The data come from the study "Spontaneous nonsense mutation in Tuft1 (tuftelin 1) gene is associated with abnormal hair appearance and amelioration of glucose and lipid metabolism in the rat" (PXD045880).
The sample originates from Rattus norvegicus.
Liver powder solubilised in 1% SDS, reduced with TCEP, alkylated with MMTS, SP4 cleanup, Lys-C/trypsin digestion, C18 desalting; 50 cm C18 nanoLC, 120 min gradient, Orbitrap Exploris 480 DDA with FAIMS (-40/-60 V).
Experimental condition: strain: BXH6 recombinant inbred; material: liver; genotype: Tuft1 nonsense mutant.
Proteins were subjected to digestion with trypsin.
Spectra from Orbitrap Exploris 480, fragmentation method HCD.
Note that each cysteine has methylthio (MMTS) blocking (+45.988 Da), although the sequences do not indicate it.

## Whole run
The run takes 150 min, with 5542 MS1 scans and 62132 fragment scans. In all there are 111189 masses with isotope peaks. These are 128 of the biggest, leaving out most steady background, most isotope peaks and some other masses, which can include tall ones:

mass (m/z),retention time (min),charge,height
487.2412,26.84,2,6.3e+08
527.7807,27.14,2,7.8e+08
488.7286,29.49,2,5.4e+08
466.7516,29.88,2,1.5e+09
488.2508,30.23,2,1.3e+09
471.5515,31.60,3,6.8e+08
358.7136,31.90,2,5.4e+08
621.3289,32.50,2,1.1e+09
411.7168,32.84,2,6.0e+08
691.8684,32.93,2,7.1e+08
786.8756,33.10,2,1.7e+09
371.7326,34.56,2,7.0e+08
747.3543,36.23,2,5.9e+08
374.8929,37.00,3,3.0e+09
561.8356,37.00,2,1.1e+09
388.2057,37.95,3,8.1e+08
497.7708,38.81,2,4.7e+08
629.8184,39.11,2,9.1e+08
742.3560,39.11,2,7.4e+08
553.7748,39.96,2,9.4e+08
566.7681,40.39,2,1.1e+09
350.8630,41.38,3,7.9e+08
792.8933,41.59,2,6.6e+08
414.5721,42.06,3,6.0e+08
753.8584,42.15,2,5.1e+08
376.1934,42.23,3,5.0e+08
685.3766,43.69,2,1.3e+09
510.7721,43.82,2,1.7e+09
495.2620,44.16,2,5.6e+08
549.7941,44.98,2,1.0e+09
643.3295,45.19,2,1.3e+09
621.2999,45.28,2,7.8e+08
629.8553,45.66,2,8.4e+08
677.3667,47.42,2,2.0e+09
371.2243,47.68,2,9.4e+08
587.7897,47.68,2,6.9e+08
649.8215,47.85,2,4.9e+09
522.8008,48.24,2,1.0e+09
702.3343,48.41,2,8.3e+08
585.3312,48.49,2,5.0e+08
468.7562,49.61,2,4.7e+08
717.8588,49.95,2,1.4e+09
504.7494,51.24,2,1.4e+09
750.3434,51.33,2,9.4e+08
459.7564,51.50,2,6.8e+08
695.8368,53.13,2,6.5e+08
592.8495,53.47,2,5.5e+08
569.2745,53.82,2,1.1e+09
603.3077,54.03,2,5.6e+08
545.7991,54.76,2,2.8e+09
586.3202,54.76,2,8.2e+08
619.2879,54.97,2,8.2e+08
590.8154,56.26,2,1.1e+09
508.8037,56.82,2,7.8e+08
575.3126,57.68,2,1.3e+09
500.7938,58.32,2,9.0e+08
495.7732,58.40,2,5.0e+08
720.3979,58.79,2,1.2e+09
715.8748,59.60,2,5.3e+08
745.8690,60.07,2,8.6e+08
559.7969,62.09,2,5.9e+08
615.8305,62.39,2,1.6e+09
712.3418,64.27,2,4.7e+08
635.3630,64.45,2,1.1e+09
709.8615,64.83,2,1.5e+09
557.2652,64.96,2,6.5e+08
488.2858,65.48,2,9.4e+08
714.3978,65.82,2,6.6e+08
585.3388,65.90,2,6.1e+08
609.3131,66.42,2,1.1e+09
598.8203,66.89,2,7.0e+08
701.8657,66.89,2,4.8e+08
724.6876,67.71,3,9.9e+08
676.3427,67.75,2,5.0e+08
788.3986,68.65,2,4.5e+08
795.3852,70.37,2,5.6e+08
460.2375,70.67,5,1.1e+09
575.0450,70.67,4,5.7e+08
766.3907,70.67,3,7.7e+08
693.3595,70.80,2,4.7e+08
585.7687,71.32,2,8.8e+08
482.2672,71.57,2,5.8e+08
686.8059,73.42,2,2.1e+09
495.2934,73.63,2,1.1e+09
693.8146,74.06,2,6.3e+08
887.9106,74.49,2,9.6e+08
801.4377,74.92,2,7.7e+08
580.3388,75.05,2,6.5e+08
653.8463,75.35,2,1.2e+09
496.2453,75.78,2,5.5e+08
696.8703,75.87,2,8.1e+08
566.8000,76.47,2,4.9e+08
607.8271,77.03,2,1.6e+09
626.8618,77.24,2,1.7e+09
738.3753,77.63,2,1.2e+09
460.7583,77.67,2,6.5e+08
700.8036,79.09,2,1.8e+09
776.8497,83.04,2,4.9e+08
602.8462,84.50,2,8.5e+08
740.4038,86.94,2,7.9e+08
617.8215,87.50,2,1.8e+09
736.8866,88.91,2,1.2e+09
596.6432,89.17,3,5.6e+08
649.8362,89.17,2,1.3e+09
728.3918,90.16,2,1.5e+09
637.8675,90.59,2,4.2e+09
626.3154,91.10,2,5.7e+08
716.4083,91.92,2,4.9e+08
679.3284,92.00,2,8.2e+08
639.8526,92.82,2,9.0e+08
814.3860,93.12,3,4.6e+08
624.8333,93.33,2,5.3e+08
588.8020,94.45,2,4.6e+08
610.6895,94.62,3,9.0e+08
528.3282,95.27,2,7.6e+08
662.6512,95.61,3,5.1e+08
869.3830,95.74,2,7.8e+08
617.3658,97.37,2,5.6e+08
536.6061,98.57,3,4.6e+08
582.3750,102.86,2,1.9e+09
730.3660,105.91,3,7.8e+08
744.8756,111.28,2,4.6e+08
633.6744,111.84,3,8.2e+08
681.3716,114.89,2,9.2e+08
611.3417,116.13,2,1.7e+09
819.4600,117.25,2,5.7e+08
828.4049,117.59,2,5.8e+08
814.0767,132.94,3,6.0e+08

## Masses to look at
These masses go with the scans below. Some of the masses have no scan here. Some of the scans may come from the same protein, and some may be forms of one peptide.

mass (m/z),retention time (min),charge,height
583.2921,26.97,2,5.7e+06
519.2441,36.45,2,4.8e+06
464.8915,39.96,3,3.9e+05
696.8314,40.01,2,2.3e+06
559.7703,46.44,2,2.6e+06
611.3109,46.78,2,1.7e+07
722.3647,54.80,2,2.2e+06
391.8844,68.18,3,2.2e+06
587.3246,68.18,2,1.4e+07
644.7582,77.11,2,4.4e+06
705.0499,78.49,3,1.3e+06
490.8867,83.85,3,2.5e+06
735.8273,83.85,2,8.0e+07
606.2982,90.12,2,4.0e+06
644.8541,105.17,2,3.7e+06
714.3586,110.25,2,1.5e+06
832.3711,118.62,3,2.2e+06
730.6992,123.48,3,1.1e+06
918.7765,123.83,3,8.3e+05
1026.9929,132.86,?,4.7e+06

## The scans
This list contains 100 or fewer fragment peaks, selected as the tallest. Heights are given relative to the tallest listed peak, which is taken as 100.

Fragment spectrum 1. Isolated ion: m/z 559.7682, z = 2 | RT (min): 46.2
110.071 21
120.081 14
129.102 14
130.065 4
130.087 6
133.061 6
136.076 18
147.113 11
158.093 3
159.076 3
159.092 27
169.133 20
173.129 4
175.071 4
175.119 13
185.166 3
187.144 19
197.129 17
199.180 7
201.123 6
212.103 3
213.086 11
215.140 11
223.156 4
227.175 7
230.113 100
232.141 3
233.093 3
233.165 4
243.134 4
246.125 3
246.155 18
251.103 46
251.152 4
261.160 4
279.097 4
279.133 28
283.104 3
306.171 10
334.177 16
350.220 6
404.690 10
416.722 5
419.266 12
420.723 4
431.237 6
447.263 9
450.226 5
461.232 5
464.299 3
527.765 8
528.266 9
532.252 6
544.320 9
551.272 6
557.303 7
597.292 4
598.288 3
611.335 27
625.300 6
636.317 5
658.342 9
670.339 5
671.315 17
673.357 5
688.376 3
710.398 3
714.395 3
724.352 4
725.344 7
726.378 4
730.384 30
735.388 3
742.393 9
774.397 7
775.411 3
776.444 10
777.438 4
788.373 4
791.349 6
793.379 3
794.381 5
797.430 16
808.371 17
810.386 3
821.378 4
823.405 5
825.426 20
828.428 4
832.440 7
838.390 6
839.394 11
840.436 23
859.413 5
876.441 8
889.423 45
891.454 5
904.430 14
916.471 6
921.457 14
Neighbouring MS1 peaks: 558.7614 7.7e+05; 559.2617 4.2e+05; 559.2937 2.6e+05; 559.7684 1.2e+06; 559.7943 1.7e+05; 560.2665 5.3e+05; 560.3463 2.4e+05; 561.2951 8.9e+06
Ion assignments: {"y6": 730.384, "immonium W": 159.092, "y1": 175.119, "y4": 544.320, "y7": 916.471, "y3": 431.237, "y7-NH3(2+)": 450.226, "y5": 673.357, "a2": 175.071, "y1-NH3": 158.093}
Rank 1: DSWGEIQQR - fairly high

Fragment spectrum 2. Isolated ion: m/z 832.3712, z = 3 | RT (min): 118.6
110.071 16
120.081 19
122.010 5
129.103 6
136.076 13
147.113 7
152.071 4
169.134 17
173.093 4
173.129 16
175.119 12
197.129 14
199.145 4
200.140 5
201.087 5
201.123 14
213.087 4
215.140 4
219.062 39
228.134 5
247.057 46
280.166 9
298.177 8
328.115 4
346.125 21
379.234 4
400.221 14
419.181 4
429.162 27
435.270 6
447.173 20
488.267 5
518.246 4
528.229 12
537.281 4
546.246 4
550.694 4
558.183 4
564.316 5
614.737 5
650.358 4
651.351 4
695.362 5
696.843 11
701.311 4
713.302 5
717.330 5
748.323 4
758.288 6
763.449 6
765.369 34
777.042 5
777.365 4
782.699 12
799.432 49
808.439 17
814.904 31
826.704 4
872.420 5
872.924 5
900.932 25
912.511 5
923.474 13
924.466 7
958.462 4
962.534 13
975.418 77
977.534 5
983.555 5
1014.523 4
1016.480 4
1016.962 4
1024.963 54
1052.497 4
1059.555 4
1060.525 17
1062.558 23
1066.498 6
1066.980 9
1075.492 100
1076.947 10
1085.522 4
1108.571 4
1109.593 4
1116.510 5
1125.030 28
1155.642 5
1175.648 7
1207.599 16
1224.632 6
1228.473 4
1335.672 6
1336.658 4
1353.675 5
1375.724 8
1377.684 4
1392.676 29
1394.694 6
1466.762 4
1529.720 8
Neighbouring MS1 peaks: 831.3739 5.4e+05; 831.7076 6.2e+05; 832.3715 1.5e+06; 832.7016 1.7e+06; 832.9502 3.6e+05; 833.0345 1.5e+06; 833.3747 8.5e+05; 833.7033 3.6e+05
Ion assignments: {"y18(2+)": 1075.492, "y16(2+)": 975.418, "y17(2+)": 1024.963, "b2": 247.057, "a2": 219.062, "y12(2+)": 765.369, "y13(2+)": 814.904, "y11": 1392.676, "y19(2+)": 1125.030, "b4-H2O": 429.162, "y15(2+)": 900.932, "b3": 346.125, "b4": 447.173, "immonium F": 120.081, "y8": 1060.525, "y6": 808.439, "internal-PV-CO": 169.134, "internal-VT-CO": 173.129, "y9": 1207.599, "immonium H": 110.071, "internal-PV": 197.129, "internal-VT": 201.123, "y7": 923.474, "y1": 175.119, "b5-H2O": 528.229, "y20(3+)": 782.699, "y11(2+)": 696.843, "y18-NH3(2+)": 1066.980, "internal-PVT-H2O": 280.166, "y12": 1529.720, "internal-PVT": 298.177, "y18-H2O(2+)": 1066.498, "y3": 435.270, "y10": 1335.672, "y18(3+)": 717.330, "y4": 564.316, "y5": 695.362, "y14(2+) isotope": 872.924, "y19-NH3(2+)": 1116.510, "a1": 122.010, "y14(2+)": 872.420, "a5": 518.246, "precursor-NH3(3+)": 826.704, "b5": 546.246, "b3-H2O": 328.115, "a4": 419.181}
Rank 1: CPVTVCGDVHGQFHDLMELFR - high

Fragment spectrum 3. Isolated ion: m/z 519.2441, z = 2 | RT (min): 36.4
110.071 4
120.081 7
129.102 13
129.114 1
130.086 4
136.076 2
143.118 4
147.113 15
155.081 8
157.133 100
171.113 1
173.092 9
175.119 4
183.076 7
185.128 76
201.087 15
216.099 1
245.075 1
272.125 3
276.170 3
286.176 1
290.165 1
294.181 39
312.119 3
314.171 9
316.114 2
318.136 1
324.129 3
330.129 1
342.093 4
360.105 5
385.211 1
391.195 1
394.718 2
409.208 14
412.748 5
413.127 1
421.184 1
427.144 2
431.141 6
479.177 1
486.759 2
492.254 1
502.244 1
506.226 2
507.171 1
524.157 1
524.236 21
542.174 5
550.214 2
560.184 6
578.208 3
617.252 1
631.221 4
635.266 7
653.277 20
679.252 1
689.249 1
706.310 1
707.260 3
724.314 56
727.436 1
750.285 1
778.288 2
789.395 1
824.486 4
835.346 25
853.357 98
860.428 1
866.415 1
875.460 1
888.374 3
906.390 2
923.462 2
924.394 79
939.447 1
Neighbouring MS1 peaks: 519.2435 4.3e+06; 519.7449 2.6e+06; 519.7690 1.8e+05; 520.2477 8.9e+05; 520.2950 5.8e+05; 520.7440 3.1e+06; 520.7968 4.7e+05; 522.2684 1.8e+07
Ion assignments: {"a2": 157.133, "y7": 853.357, "y8": 924.394, "b2": 185.128, "y6": 724.314, "y2": 294.181, "y7-H2O": 835.346, "y4": 524.236, "y5": 653.277, "internal-AE": 201.087, "y1": 147.113, "y3": 409.208, "y1-H2O": 129.102, "internal-AE-CO": 173.092, "b3": 314.171, "internal-AE-H2O": 183.076, "y5-H2O": 635.266, "immonium F": 120.081, "internal-AEDD": 431.141, "internal-EDD": 360.105, "y1-NH3": 130.086, "internal-EDD-H2O": 342.093, "internal-AEA": 272.125, "y2-H2O": 276.170, "internal-EAE-H2O": 312.119, "y8-H2O": 906.390, "y4-H2O": 506.226, "internal-AED": 316.114, "a3": 286.176, "internal-EAE": 330.129, "internal-EDDF": 507.171, "y3-H2O": 391.195, "b4": 385.211, "internal-ED": 245.075, "y6-H2O": 706.310, "y5-H2O(2+)": 318.136}
Rank 1: LAEAEDDFK - high

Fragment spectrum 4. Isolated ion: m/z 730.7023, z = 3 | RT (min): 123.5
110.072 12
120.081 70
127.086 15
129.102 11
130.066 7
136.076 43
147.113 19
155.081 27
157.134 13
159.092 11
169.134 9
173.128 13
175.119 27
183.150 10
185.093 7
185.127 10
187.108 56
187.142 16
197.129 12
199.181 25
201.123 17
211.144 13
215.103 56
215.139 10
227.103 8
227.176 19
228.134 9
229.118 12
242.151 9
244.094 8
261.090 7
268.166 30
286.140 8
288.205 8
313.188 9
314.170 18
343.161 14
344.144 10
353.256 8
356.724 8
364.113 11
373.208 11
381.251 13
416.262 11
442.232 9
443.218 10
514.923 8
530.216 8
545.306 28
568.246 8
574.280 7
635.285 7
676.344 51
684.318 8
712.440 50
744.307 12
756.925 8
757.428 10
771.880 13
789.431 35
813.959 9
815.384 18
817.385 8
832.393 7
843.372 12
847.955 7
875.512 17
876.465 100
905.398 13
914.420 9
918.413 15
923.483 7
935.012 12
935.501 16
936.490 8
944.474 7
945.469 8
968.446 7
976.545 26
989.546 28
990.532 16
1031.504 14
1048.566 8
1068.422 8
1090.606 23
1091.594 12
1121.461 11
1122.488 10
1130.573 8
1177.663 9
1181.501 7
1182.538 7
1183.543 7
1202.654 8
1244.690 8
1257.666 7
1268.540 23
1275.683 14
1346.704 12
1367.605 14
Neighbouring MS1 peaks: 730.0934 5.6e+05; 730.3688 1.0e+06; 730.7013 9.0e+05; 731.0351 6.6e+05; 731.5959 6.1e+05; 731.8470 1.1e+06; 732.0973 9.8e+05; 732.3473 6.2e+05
Ion assignments: {"y7": 876.465, "y5": 676.344, "y6": 789.431, "b3-H2O": 268.166, "y4": 545.306, "y8": 989.546, "y1": 175.119, "y9": 1090.606, "a2": 187.142, "y11": 1275.683, "b2-H2O": 197.129, "y12": 1346.704, "y3": 416.262, "b2": 215.139, "internal-VAG": 228.134, "y2": 288.205, "internal-GEG": 244.094, "b13-H2O": 1183.543, "y18-NH3(2+)": 944.474, "y11-H2O": 1257.666}
Rank 1: LTAGEGSEVAGQTLSLMEQLR - fairly high

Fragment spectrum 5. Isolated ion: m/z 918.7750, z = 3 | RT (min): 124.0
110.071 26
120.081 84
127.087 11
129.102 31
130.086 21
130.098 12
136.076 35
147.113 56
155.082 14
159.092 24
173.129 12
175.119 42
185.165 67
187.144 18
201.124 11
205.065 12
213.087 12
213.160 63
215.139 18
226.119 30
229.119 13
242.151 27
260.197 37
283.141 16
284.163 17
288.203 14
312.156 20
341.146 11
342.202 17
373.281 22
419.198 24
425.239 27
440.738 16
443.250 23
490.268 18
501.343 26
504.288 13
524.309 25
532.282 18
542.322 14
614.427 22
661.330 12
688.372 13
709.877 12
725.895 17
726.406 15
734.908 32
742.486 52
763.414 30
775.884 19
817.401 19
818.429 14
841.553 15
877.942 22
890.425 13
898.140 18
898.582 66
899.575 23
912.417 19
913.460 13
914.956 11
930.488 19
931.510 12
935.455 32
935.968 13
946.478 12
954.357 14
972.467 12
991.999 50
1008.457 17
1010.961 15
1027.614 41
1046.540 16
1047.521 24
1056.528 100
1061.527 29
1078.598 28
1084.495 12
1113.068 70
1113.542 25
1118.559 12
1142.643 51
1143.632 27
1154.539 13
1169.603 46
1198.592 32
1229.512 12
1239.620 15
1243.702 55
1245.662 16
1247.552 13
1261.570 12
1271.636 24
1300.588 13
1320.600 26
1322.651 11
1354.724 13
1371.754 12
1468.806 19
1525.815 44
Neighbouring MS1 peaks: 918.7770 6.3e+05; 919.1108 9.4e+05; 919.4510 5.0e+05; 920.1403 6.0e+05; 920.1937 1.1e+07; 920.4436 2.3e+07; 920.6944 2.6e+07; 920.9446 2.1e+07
Ion assignments: {"immonium F": 120.081, "a2": 185.165, "y8": 898.582, "b2": 213.160, "y1": 147.113, "y11": 1243.702, "y6": 742.486, "y10": 1142.643, "y14": 1525.815, "y9": 1027.614, "y2": 260.197, "y13(2+)": 734.908, "y1-H2O": 129.102, "internal-PQ": 226.119, "y14(2+)": 763.414, "b4-H2O": 425.239, "internal-QL": 242.151, "y4": 501.343, "b5-H2O": 524.309, "b4": 443.250, "y3": 373.281, "y5": 614.427, "y1-NH3": 130.086, "y13": 1468.806, "y3(2+)": 187.144, "y13-H2O(2+)": 725.895, "b3": 342.202, "internal-QGP": 283.141, "y7": 841.553, "y15-H2O(2+)": 818.429, "b8": 954.357, "b5": 542.322, "internal-GP": 155.082, "internal-VE": 229.119, "y12-NH3": 1354.724, "y12": 1371.754, "internal-TV-CO": 173.129, "internal-GP-CO": 127.087, "internal-TV": 201.124}
Rank 1: IVETVCNCFQGPQTDEGVQLQIIK - high

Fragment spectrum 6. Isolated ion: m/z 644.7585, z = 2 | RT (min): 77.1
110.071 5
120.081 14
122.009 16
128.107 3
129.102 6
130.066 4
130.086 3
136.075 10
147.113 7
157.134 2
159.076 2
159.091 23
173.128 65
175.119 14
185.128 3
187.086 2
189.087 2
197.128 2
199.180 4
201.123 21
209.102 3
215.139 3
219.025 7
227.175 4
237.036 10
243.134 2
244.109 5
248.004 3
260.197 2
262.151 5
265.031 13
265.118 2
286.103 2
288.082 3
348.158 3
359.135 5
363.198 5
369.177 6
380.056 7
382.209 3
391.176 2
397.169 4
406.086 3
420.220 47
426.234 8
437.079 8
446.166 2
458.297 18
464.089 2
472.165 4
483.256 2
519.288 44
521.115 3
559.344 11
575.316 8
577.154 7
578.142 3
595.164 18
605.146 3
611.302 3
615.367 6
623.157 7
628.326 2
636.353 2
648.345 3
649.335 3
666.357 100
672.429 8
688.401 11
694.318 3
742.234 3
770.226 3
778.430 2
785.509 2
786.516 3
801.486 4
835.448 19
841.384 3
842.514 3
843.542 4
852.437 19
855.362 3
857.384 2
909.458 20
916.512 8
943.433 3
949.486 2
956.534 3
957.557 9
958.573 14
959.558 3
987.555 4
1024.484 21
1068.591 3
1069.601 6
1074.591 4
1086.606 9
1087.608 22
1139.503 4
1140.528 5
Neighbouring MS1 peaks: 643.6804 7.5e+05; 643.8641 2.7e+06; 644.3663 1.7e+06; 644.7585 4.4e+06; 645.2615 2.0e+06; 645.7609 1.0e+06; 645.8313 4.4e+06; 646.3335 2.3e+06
Ion assignments: {"y6": 666.357, "y4": 420.220, "y5": 519.288, "immonium W": 159.091, "y9": 1024.484, "y8": 909.458, "y7": 852.437, "a5": 595.164, "a1": 122.009, "y1": 175.119, "immonium F": 120.081, "b2": 265.031, "a2": 237.036, "b4": 437.079, "b3": 380.056, "b5": 623.157, "internal-DGW": 359.135, "y2": 262.151, "internal-GW": 244.109, "y3": 363.198, "y10": 1139.503, "y6-H2O": 648.345, "y6-NH3": 649.335, "a6": 742.234, "b6": 770.226, "internal-DDG": 288.082, "b5-H2O": 605.146, "internal-GT": 159.076, "internal-TS": 189.087, "internal-GWF": 391.176}
Rank 1: CDDGWFVGTSR - high

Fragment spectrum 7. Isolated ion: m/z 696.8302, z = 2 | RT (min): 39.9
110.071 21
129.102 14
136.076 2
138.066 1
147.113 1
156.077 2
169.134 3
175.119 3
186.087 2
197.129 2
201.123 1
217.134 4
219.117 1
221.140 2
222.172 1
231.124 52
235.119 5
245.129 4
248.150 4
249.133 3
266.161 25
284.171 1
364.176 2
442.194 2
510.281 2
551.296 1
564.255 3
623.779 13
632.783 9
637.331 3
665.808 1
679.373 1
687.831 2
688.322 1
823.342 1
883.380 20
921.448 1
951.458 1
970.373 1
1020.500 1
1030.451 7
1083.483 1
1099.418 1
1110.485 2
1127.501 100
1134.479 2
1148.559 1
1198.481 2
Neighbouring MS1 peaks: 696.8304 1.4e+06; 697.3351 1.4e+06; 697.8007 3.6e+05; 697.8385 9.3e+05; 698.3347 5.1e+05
Ion assignments: {"y9": 1127.501, "b2": 266.161, "immonium H": 110.071, "y7": 883.380, "y10-H2O(2+)": 623.779, "y10(2+)": 632.783, "y8": 1030.451, "internal-HP": 235.119, "internal-PF-CO": 217.134, "b2-H2O": 248.150, "internal-PF": 245.129, "b2-NH3": 249.133, "y9(2+)": 564.255, "y5": 637.331, "y1": 175.119, "y7(2+)": 442.194, "b4": 510.281, "immonium Y": 136.076, "precursor-H2O(2+)": 687.831, "y9-NH3": 1110.485, "precursor-NH3(2+)": 688.322}
Rank 1: KHPFPCPTTYR - high

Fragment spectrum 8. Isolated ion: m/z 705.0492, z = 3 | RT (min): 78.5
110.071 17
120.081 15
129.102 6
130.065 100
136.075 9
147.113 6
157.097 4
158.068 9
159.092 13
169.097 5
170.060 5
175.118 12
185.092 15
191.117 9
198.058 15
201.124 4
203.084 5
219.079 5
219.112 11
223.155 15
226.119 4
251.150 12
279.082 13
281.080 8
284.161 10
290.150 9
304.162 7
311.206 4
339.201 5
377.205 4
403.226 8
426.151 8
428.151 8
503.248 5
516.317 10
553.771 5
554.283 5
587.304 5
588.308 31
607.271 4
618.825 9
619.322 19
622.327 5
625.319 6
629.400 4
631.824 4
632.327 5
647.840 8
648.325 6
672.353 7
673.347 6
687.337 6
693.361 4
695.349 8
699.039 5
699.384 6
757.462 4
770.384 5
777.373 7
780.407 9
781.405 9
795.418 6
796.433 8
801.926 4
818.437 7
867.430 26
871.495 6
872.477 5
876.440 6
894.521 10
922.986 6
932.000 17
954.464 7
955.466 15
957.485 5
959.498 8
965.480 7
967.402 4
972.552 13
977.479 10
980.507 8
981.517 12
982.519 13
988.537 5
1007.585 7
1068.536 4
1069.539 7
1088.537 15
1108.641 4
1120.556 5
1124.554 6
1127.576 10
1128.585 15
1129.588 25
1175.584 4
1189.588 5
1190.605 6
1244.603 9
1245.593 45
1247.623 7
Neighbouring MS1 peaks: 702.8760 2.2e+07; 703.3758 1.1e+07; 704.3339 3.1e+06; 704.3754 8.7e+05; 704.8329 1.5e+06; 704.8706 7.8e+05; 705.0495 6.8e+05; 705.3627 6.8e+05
Ion assignments: {"y17(2+)": 932.000, "immonium H": 110.071, "immonium F": 120.081, "a2": 223.155, "b10-H2O": 1088.537, "b2": 251.150, "y1": 175.118, "y8": 894.521, "b15(2+)": 780.407, "y9": 1007.585, "y12-NH3(2+)": 672.353, "precursor-NH3(3+)": 699.384, "y17-H2O(2+)": 922.986, "b9(2+)": 503.248, "precursor-H2O(3+)": 699.039, "b10(2+)": 553.771, "y18(2+)": 988.537, "y10": 1108.641, "b7(2+)": 377.205, "y15(2+)": 801.926}
Rank 1: HIFLGQGDHTLGALVEHLR - high

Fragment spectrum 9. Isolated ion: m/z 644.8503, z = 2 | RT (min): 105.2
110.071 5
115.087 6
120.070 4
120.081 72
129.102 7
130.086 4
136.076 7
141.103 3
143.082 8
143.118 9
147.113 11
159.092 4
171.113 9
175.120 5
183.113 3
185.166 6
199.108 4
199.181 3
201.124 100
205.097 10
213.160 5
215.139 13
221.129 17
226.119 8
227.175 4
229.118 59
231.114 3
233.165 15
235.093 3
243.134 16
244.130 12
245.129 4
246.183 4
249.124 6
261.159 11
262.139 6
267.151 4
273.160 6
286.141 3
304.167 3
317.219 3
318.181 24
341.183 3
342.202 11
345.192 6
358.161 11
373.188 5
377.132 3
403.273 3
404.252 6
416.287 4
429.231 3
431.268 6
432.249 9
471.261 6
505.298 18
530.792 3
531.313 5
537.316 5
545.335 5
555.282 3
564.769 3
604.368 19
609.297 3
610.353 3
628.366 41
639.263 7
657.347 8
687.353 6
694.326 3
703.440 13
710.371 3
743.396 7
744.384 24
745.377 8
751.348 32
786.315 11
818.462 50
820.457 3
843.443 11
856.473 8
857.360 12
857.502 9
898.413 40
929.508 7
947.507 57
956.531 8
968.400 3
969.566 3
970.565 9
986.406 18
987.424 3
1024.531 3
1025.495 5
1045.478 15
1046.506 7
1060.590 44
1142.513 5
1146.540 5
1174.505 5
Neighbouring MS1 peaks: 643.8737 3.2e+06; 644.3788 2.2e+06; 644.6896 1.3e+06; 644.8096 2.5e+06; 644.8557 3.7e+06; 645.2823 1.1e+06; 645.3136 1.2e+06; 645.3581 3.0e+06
Ion assignments: {"a2": 201.124, "b2": 229.118, "y9": 947.507, "y8": 818.462, "y10": 1060.590, "y6": 604.368, "y5": 505.298, "y7": 703.440, "y1": 147.113, "internal-LED": 358.161, "b3": 342.202, "y1-H2O": 129.102, "y4": 404.252, "y1-NH3": 130.086, "y2": 246.183, "y3": 317.219}
Rank 1: DILEDVVTSAVK - fairly high
Probably co-isolated: FGVEAFSDCLR, charge 2, m/z 645.29; its peaks: y1 175.120, b2 205.097, b3 304.167, y5 639.263, y7 857.360, y8 986.406

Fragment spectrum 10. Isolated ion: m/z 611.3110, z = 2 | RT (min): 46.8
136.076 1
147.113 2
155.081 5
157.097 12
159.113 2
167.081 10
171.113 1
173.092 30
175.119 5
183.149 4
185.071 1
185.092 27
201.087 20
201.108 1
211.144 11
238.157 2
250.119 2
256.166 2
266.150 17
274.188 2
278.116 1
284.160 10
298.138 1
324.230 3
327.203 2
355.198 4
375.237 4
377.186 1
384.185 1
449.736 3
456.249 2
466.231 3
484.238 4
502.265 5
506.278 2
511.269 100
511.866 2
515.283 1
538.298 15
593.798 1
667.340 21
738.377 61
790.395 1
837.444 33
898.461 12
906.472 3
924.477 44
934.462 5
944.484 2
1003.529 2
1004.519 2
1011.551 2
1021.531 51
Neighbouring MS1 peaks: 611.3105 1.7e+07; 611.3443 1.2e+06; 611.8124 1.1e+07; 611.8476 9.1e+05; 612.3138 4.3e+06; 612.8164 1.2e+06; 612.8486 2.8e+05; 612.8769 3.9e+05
Ion assignments: {"y9(2+)": 511.269, "y6": 738.377, "y9": 1021.531, "y8": 924.477, "y7": 837.444, "a2": 173.092, "internal-PS": 185.092, "y5": 667.340, "b2": 201.087, "internal-PSV-H2O": 266.150, "y4": 538.298, "internal-PS-CO": 157.097, "internal-PSV": 284.160, "internal-PS-H2O": 167.081, "y9-H2O(2+)": 502.265, "y1": 175.119, "b5": 484.238, "internal-PSVA": 355.198, "y3": 375.237, "y8-H2O": 906.472, "b5-H2O": 466.231, "y2": 274.188, "internal-VA": 171.113, "immonium Y": 136.076, "b3": 298.138}
Rank 1: AEPSVAEYTVR - high

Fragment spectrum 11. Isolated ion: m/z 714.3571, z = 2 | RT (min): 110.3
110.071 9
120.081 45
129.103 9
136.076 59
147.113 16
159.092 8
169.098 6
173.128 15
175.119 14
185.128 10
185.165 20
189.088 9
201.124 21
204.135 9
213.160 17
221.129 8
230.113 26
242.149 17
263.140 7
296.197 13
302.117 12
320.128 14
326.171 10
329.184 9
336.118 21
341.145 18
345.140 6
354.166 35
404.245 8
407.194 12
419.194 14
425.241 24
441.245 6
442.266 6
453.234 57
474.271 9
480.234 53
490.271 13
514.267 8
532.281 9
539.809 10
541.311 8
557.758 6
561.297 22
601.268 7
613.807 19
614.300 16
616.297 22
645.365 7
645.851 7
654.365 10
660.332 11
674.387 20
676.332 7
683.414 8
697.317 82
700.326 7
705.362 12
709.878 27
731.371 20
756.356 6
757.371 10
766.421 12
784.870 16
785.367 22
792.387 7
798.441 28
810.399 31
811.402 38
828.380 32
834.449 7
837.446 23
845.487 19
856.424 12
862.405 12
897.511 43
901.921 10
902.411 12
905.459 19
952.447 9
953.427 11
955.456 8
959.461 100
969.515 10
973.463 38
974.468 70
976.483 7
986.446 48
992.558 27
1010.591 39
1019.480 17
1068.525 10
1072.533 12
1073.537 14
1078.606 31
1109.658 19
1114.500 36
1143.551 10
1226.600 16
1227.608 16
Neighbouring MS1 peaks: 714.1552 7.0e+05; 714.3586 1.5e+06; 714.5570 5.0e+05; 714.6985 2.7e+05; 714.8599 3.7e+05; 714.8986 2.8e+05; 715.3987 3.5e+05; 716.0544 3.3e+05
Ion assignments: {"immonium Y": 136.076, "y8": 986.446, "y9": 1114.500, "b4-NH3": 425.241, "y7": 837.446, "y5": 561.297, "b2": 201.124, "y6": 674.387, "y10": 1227.608, "y10(2+)": 614.300, "a2": 173.128, "y1": 175.119, "b3-H2O": 296.197, "precursor-H2O(2+)": 705.362, "y6-NH3(2+)": 329.184, "y4": 474.271, "b4": 442.266, "y9(2+)": 557.758}
Rank 1: LSIQCYLSALDR - high

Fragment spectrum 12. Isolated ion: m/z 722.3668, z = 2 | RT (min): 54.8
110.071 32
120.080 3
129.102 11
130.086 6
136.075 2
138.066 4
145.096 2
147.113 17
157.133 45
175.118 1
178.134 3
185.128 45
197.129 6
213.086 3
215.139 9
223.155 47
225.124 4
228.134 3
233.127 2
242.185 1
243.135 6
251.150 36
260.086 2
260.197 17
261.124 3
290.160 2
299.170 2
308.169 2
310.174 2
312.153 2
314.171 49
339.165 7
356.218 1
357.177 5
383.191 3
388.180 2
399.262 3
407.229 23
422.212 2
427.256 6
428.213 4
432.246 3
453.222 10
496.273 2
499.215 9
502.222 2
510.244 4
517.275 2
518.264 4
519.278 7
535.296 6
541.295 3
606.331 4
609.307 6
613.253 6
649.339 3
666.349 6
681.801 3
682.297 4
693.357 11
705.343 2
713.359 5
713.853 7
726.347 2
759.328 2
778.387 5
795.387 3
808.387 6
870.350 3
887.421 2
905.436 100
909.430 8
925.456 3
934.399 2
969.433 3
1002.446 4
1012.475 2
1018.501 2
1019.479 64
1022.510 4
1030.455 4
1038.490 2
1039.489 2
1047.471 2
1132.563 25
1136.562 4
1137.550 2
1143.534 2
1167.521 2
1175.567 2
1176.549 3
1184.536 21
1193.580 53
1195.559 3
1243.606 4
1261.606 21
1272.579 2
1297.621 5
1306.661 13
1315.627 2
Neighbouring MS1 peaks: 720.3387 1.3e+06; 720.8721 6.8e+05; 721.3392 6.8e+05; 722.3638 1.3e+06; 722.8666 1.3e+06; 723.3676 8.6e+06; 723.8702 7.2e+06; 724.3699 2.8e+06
Ion assignments: {"y11": 1193.580, "a2": 223.155, "b2": 251.150, "immonium H": 110.071, "b11": 1184.536, "y2": 260.197, "y1": 147.113, "y12": 1306.661, "y1-H2O": 129.102, "y8": 909.430, "precursor-NH3(2+)": 713.853, "internal-LNE-H2O": 339.165, "y5": 519.278, "y6": 666.349, "b5": 535.296, "y1-NH3": 130.086, "b7": 778.387, "internal-LNE": 357.177, "b12": 1297.621, "precursor-H2O(2+)": 713.359, "b5-NH3": 518.264, "y9": 1022.510, "y10": 1136.562, "b8": 925.456, "y4": 432.246, "y11-NH3": 1176.549, "immonium F": 120.080, "y7": 795.387, "b6": 649.339, "b4": 422.212, "b3-H2O": 290.160, "y11-H2O": 1175.567, "b9": 1012.475, "b3": 308.169, "b11-NH3": 1167.521, "internal-SGD": 260.086, "y2-H2O": 242.185}
Rank 1: HIGNLNEFSGDLK - high

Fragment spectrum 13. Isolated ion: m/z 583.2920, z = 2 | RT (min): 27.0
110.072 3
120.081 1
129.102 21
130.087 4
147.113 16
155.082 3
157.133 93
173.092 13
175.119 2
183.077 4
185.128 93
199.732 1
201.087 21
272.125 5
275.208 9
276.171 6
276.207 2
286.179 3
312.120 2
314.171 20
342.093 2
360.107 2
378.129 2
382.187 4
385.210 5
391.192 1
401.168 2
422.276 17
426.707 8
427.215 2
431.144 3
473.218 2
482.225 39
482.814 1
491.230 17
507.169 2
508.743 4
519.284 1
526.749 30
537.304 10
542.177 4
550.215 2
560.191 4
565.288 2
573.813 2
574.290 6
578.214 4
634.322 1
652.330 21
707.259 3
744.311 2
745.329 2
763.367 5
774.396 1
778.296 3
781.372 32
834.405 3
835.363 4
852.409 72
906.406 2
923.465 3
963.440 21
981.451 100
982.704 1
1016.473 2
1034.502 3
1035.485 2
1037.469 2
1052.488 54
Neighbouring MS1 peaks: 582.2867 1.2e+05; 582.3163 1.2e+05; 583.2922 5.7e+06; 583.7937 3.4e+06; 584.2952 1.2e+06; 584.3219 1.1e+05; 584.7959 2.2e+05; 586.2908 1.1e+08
Against scan 3, this peptide measures about 128.10 Da heavier. Shared peaks include scan 3's b2, b3, b4 and y1. Shifted by that mass: that scan's y2 to 422.276 (y3 here), y3 to 537.304 (y4 here), y4 to 652.330 (y5 here), y5 to 781.372 (y6 here), y6 to 852.409 (y7 here).
Ion assignments: {"y8": 981.451, "a2": 157.133, "b2": 185.128, "y7": 852.409, "y9": 1052.488, "y8-H2O(2+)": 482.225, "y6": 781.372, "y9(2+)": 526.749, "y1-H2O": 129.102, "y5": 652.330, "y8-H2O": 963.440, "internal-AE": 201.087, "b3": 314.171, "y3": 422.276, "y8(2+)": 491.230, "y1": 147.113, "internal-AE-CO": 173.092, "y4": 537.304, "y2": 275.208, "y7(2+)": 426.707, "internal-FK": 276.171, "precursor-H2O(2+)": 574.290, "y6-H2O": 763.367, "internal-AEA": 272.125, "b4": 385.210, "y1-NH3": 130.087, "y6-H2O(2+)": 382.187, "internal-AE-H2O": 183.077, "y7-H2O": 834.405, "a3": 286.179, "internal-AEDD": 431.144, "internal-EDDF": 507.169, "internal-DDF": 378.129, "internal-AEAE": 401.168, "b7": 744.311, "internal-EDD": 360.107, "internal-EDD-H2O": 342.093, "immonium F": 120.081, "y6(2+)": 391.192, "y5-H2O": 634.322}
Rank 1: LAEAEDDFKK - high

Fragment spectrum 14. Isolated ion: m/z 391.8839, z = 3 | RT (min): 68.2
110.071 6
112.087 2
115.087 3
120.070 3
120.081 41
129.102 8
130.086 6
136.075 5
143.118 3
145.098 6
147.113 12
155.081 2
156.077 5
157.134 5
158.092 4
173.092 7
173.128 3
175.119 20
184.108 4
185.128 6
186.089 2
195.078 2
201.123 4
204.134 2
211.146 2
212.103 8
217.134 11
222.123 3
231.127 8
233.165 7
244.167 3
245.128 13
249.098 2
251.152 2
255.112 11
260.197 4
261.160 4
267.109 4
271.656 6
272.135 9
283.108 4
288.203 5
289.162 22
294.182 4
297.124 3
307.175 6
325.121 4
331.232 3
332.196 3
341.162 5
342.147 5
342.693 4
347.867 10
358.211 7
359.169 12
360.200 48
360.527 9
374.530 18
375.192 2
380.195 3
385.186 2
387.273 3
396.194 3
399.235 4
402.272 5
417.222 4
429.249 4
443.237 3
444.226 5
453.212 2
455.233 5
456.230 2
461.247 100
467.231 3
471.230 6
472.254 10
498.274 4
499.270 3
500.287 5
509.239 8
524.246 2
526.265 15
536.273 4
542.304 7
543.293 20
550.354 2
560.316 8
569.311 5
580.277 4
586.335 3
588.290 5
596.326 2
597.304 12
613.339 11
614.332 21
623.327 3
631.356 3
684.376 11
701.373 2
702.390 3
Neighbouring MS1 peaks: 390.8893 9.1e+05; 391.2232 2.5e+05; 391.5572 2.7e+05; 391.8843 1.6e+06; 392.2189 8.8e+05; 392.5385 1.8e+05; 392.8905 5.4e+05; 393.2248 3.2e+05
Ion assignments: {"y4": 461.247, "y3": 360.200, "immonium F": 120.081, "y2": 289.162, "b6": 614.332, "y1": 175.119, "b5": 543.293, "b5-NH3": 526.265, "internal-PF": 245.128, "b6-NH3": 597.304, "b3": 359.169, "y6-H2O": 613.339, "y7-H2O": 684.376, "internal-PF-CO": 217.134, "b4": 472.254, "y2-NH3": 272.135, "y5": 560.316, "y4(2+)": 231.127, "b2": 212.103, "y5-H2O": 542.304, "internal-TA": 173.092, "internal-PFL": 358.211, "internal-FL-CO": 233.165, "internal-TA-CO": 145.098, "y5-H2O(2+)": 271.656, "internal-LA": 185.128, "y6-H2O(2+)": 307.175, "internal-PFLAA": 500.287, "internal-LA-CO": 157.134, "b4-NH3": 455.233, "b3-H2O": 341.162, "b3-NH3": 342.147, "internal-PFLA": 429.249, "y7-H2O(2+)": 342.693, "y8-H2O(2+)": 399.235, "a2": 184.108, "y1-NH3": 158.092, "internal-VT": 201.123, "internal-FL": 261.160, "internal-VT-CO": 173.128, "y6": 631.356, "a6": 586.335, "internal-FLA": 332.196, "y4-H2O": 443.237, "y7": 702.390, "y4-H2O(2+)": 222.123, "internal-TA-H2O": 155.081, "immonium R-NH3": 112.087, "b6-H2O": 596.326, "internal-AN": 186.089, "b2-NH3": 195.078}
Rank 1: NPFLAAVTANR - high

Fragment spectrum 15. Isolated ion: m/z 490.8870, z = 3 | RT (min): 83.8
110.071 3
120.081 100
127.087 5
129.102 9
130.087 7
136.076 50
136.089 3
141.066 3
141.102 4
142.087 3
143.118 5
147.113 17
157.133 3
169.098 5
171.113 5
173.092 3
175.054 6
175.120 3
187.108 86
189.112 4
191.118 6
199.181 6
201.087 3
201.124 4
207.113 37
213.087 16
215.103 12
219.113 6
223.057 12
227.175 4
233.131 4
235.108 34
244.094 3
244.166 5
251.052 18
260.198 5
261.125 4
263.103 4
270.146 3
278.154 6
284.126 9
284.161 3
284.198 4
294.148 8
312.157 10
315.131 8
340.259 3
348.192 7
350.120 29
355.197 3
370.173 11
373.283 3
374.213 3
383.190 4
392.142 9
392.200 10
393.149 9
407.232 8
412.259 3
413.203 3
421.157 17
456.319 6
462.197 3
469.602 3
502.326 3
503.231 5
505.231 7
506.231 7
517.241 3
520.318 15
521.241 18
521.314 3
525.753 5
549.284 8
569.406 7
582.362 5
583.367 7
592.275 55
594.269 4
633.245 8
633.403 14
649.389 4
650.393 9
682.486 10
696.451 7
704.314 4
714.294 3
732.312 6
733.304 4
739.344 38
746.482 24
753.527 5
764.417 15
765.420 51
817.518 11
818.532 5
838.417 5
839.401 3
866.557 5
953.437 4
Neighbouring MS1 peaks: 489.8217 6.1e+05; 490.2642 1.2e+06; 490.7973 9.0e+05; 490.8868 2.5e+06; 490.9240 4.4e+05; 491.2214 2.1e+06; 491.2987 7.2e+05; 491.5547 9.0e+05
Ion assignments: {"immonium F": 120.081, "y5": 592.275, "y6": 739.344, "b3": 350.120, "y4": 521.241, "b2": 251.052, "b4": 421.157, "y1": 147.113, "a2": 223.057, "y6(2+)": 370.173, "y3": 392.200, "internal-PDV": 312.157, "y1-H2O": 129.102, "internal-APD": 284.126, "internal-AEN": 315.131, "b6": 633.245, "y1-NH3": 130.087, "y2": 278.154, "b7": 732.312, "y7": 838.417, "y4-H2O": 503.231, "y9(2+)": 525.753, "y4(2+)": 261.125, "a7": 704.314, "y8": 953.437, "internal-VAPD": 383.190, "y9-NH3(2+)": 517.241, "b7-H2O": 714.294, "internal-FAEN": 462.197}
Rank 1: TCVAPDVFAENMK - high
Probably co-isolated: YALLLLM[Oxidation]K, charge 2, m/z 490.80; its peaks: b2 235.108, y2 294.148, b3 348.192, y3 407.232, y4 520.318, y5 633.403, y6 746.482, y7 817.518

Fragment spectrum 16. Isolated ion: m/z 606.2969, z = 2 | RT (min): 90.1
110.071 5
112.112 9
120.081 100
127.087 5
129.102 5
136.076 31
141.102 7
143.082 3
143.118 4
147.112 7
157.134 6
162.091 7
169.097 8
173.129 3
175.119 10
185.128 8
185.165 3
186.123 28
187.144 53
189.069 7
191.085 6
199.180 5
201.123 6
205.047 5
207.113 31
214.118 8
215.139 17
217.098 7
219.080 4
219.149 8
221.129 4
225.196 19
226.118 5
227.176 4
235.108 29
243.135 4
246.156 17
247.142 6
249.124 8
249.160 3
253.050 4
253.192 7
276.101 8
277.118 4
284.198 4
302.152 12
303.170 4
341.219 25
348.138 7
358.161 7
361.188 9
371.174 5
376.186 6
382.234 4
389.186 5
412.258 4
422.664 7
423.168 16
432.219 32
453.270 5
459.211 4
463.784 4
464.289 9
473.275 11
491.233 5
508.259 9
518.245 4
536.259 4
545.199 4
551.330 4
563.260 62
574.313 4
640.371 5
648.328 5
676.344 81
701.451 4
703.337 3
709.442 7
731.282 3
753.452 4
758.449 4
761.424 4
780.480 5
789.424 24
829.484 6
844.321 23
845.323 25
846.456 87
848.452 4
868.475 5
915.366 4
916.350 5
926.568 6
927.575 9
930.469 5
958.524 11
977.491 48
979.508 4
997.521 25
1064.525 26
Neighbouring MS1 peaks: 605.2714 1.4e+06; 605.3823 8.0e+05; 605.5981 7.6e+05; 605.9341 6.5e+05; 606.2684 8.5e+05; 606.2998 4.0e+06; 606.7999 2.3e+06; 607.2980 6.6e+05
Ion assignments: {"immonium F": 120.081, "y8": 846.456, "y6": 676.344, "y5": 563.260, "y9": 977.491, "y4": 432.219, "a2": 207.113, "b2": 235.108, "y10": 1064.525, "y7": 789.424, "y2": 246.156, "b4": 423.168, "internal-MGL": 302.152, "y1": 175.119, "a5": 508.259, "internal-SMG": 276.101, "b3-H2O": 348.138, "b2-H2O": 217.098, "internal-MG": 189.069, "internal-SM-CO": 191.085, "internal-SMGL": 389.186, "internal-LL-CO": 199.180, "internal-SM": 219.080, "b5": 536.259, "internal-GLL": 284.198, "internal-LL": 227.176, "b5-H2O": 518.245}
Rank 1: FSMGLLMGEAR - high

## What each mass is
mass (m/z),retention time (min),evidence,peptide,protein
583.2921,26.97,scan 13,LAEAEDDFKK,Dnajc3
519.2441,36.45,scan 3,LAEAEDDFK,Dnajc3
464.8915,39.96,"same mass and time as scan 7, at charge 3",KHPFPCPTTYR,Por
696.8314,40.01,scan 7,KHPFPCPTTYR,Por
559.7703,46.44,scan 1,DSWGEIQQR,Arfgef2
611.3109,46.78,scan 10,AEPSVAEYTVR,Dnajc3
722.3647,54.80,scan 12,HIGNLNEFSGDLK,Tfr2
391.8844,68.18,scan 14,NPFLAAVTANR,Por
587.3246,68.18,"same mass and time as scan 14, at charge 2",NPFLAAVTANR,Por
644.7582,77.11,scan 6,CDDGWFVGTSR,RCG57450 (A6JH59) (or a close relative)
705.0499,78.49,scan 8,HIFLGQGDHTLGALVEHLR,Tfr2
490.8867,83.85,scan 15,TCVAPDVFAENMK,Hmgcs1
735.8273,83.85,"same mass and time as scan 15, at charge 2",TCVAPDVFAENMK,Hmgcs1
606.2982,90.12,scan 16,FSMGLLMGEAR,Qars1
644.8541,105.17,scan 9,DILEDVVTSAVK,Arfgef2
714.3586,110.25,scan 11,LSIQCYLSALDR,Hmgcs1
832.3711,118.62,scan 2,CPVTVCGDVHGQFHDLMELFR,Ppp2ca (or a close relative)
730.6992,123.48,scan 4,LTAGEGSEVAGQTLSLMEQLR,a variant or close relative of Qars1
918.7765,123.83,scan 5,IVETVCNCFQGPQTDEGVQLQIIK,Arfgef2
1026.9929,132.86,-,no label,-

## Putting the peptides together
- Scans 1, 5 and 9: 3 peptides of Brefeldin A-inhibited guanine nucleotide-exchange protein 2 (Arfgef2, Q7TSU1). These scans cover residues 118-141, 298-309 and 1684-1692 of its 1791 residues.
- Scans 3, 10 and 13: 3 peptides of DnaJ homolog subfamily C member 3 (Dnajc3, Q9R0T3). These scans cover residues 121-130 and 297-307 of its 504 residues.
- Scans 4 and 16: 2 peptides of Glutamine--tRNA ligase (Qars1, Q66H61) or of its close relatives.
- Scans 7 and 14: 2 peptides of NADPH--cytochrome P450 reductase (Por, P00388). These scans cover residues 280-290 and 358-368 of its 678 residues.
- Scans 8 and 12: 2 peptides of Transferrin receptor protein 2 (Tfr2, B2GUY2). These scans cover residues 648-660 and 726-744 of its 798 residues.
- Scans 11 and 15: 2 peptides of Hydroxymethylglutaryl-CoA synthase, cytoplasmic (Hmgcs1, P17425). These scans cover residues 220-231 and 416-428 of its 520 residues.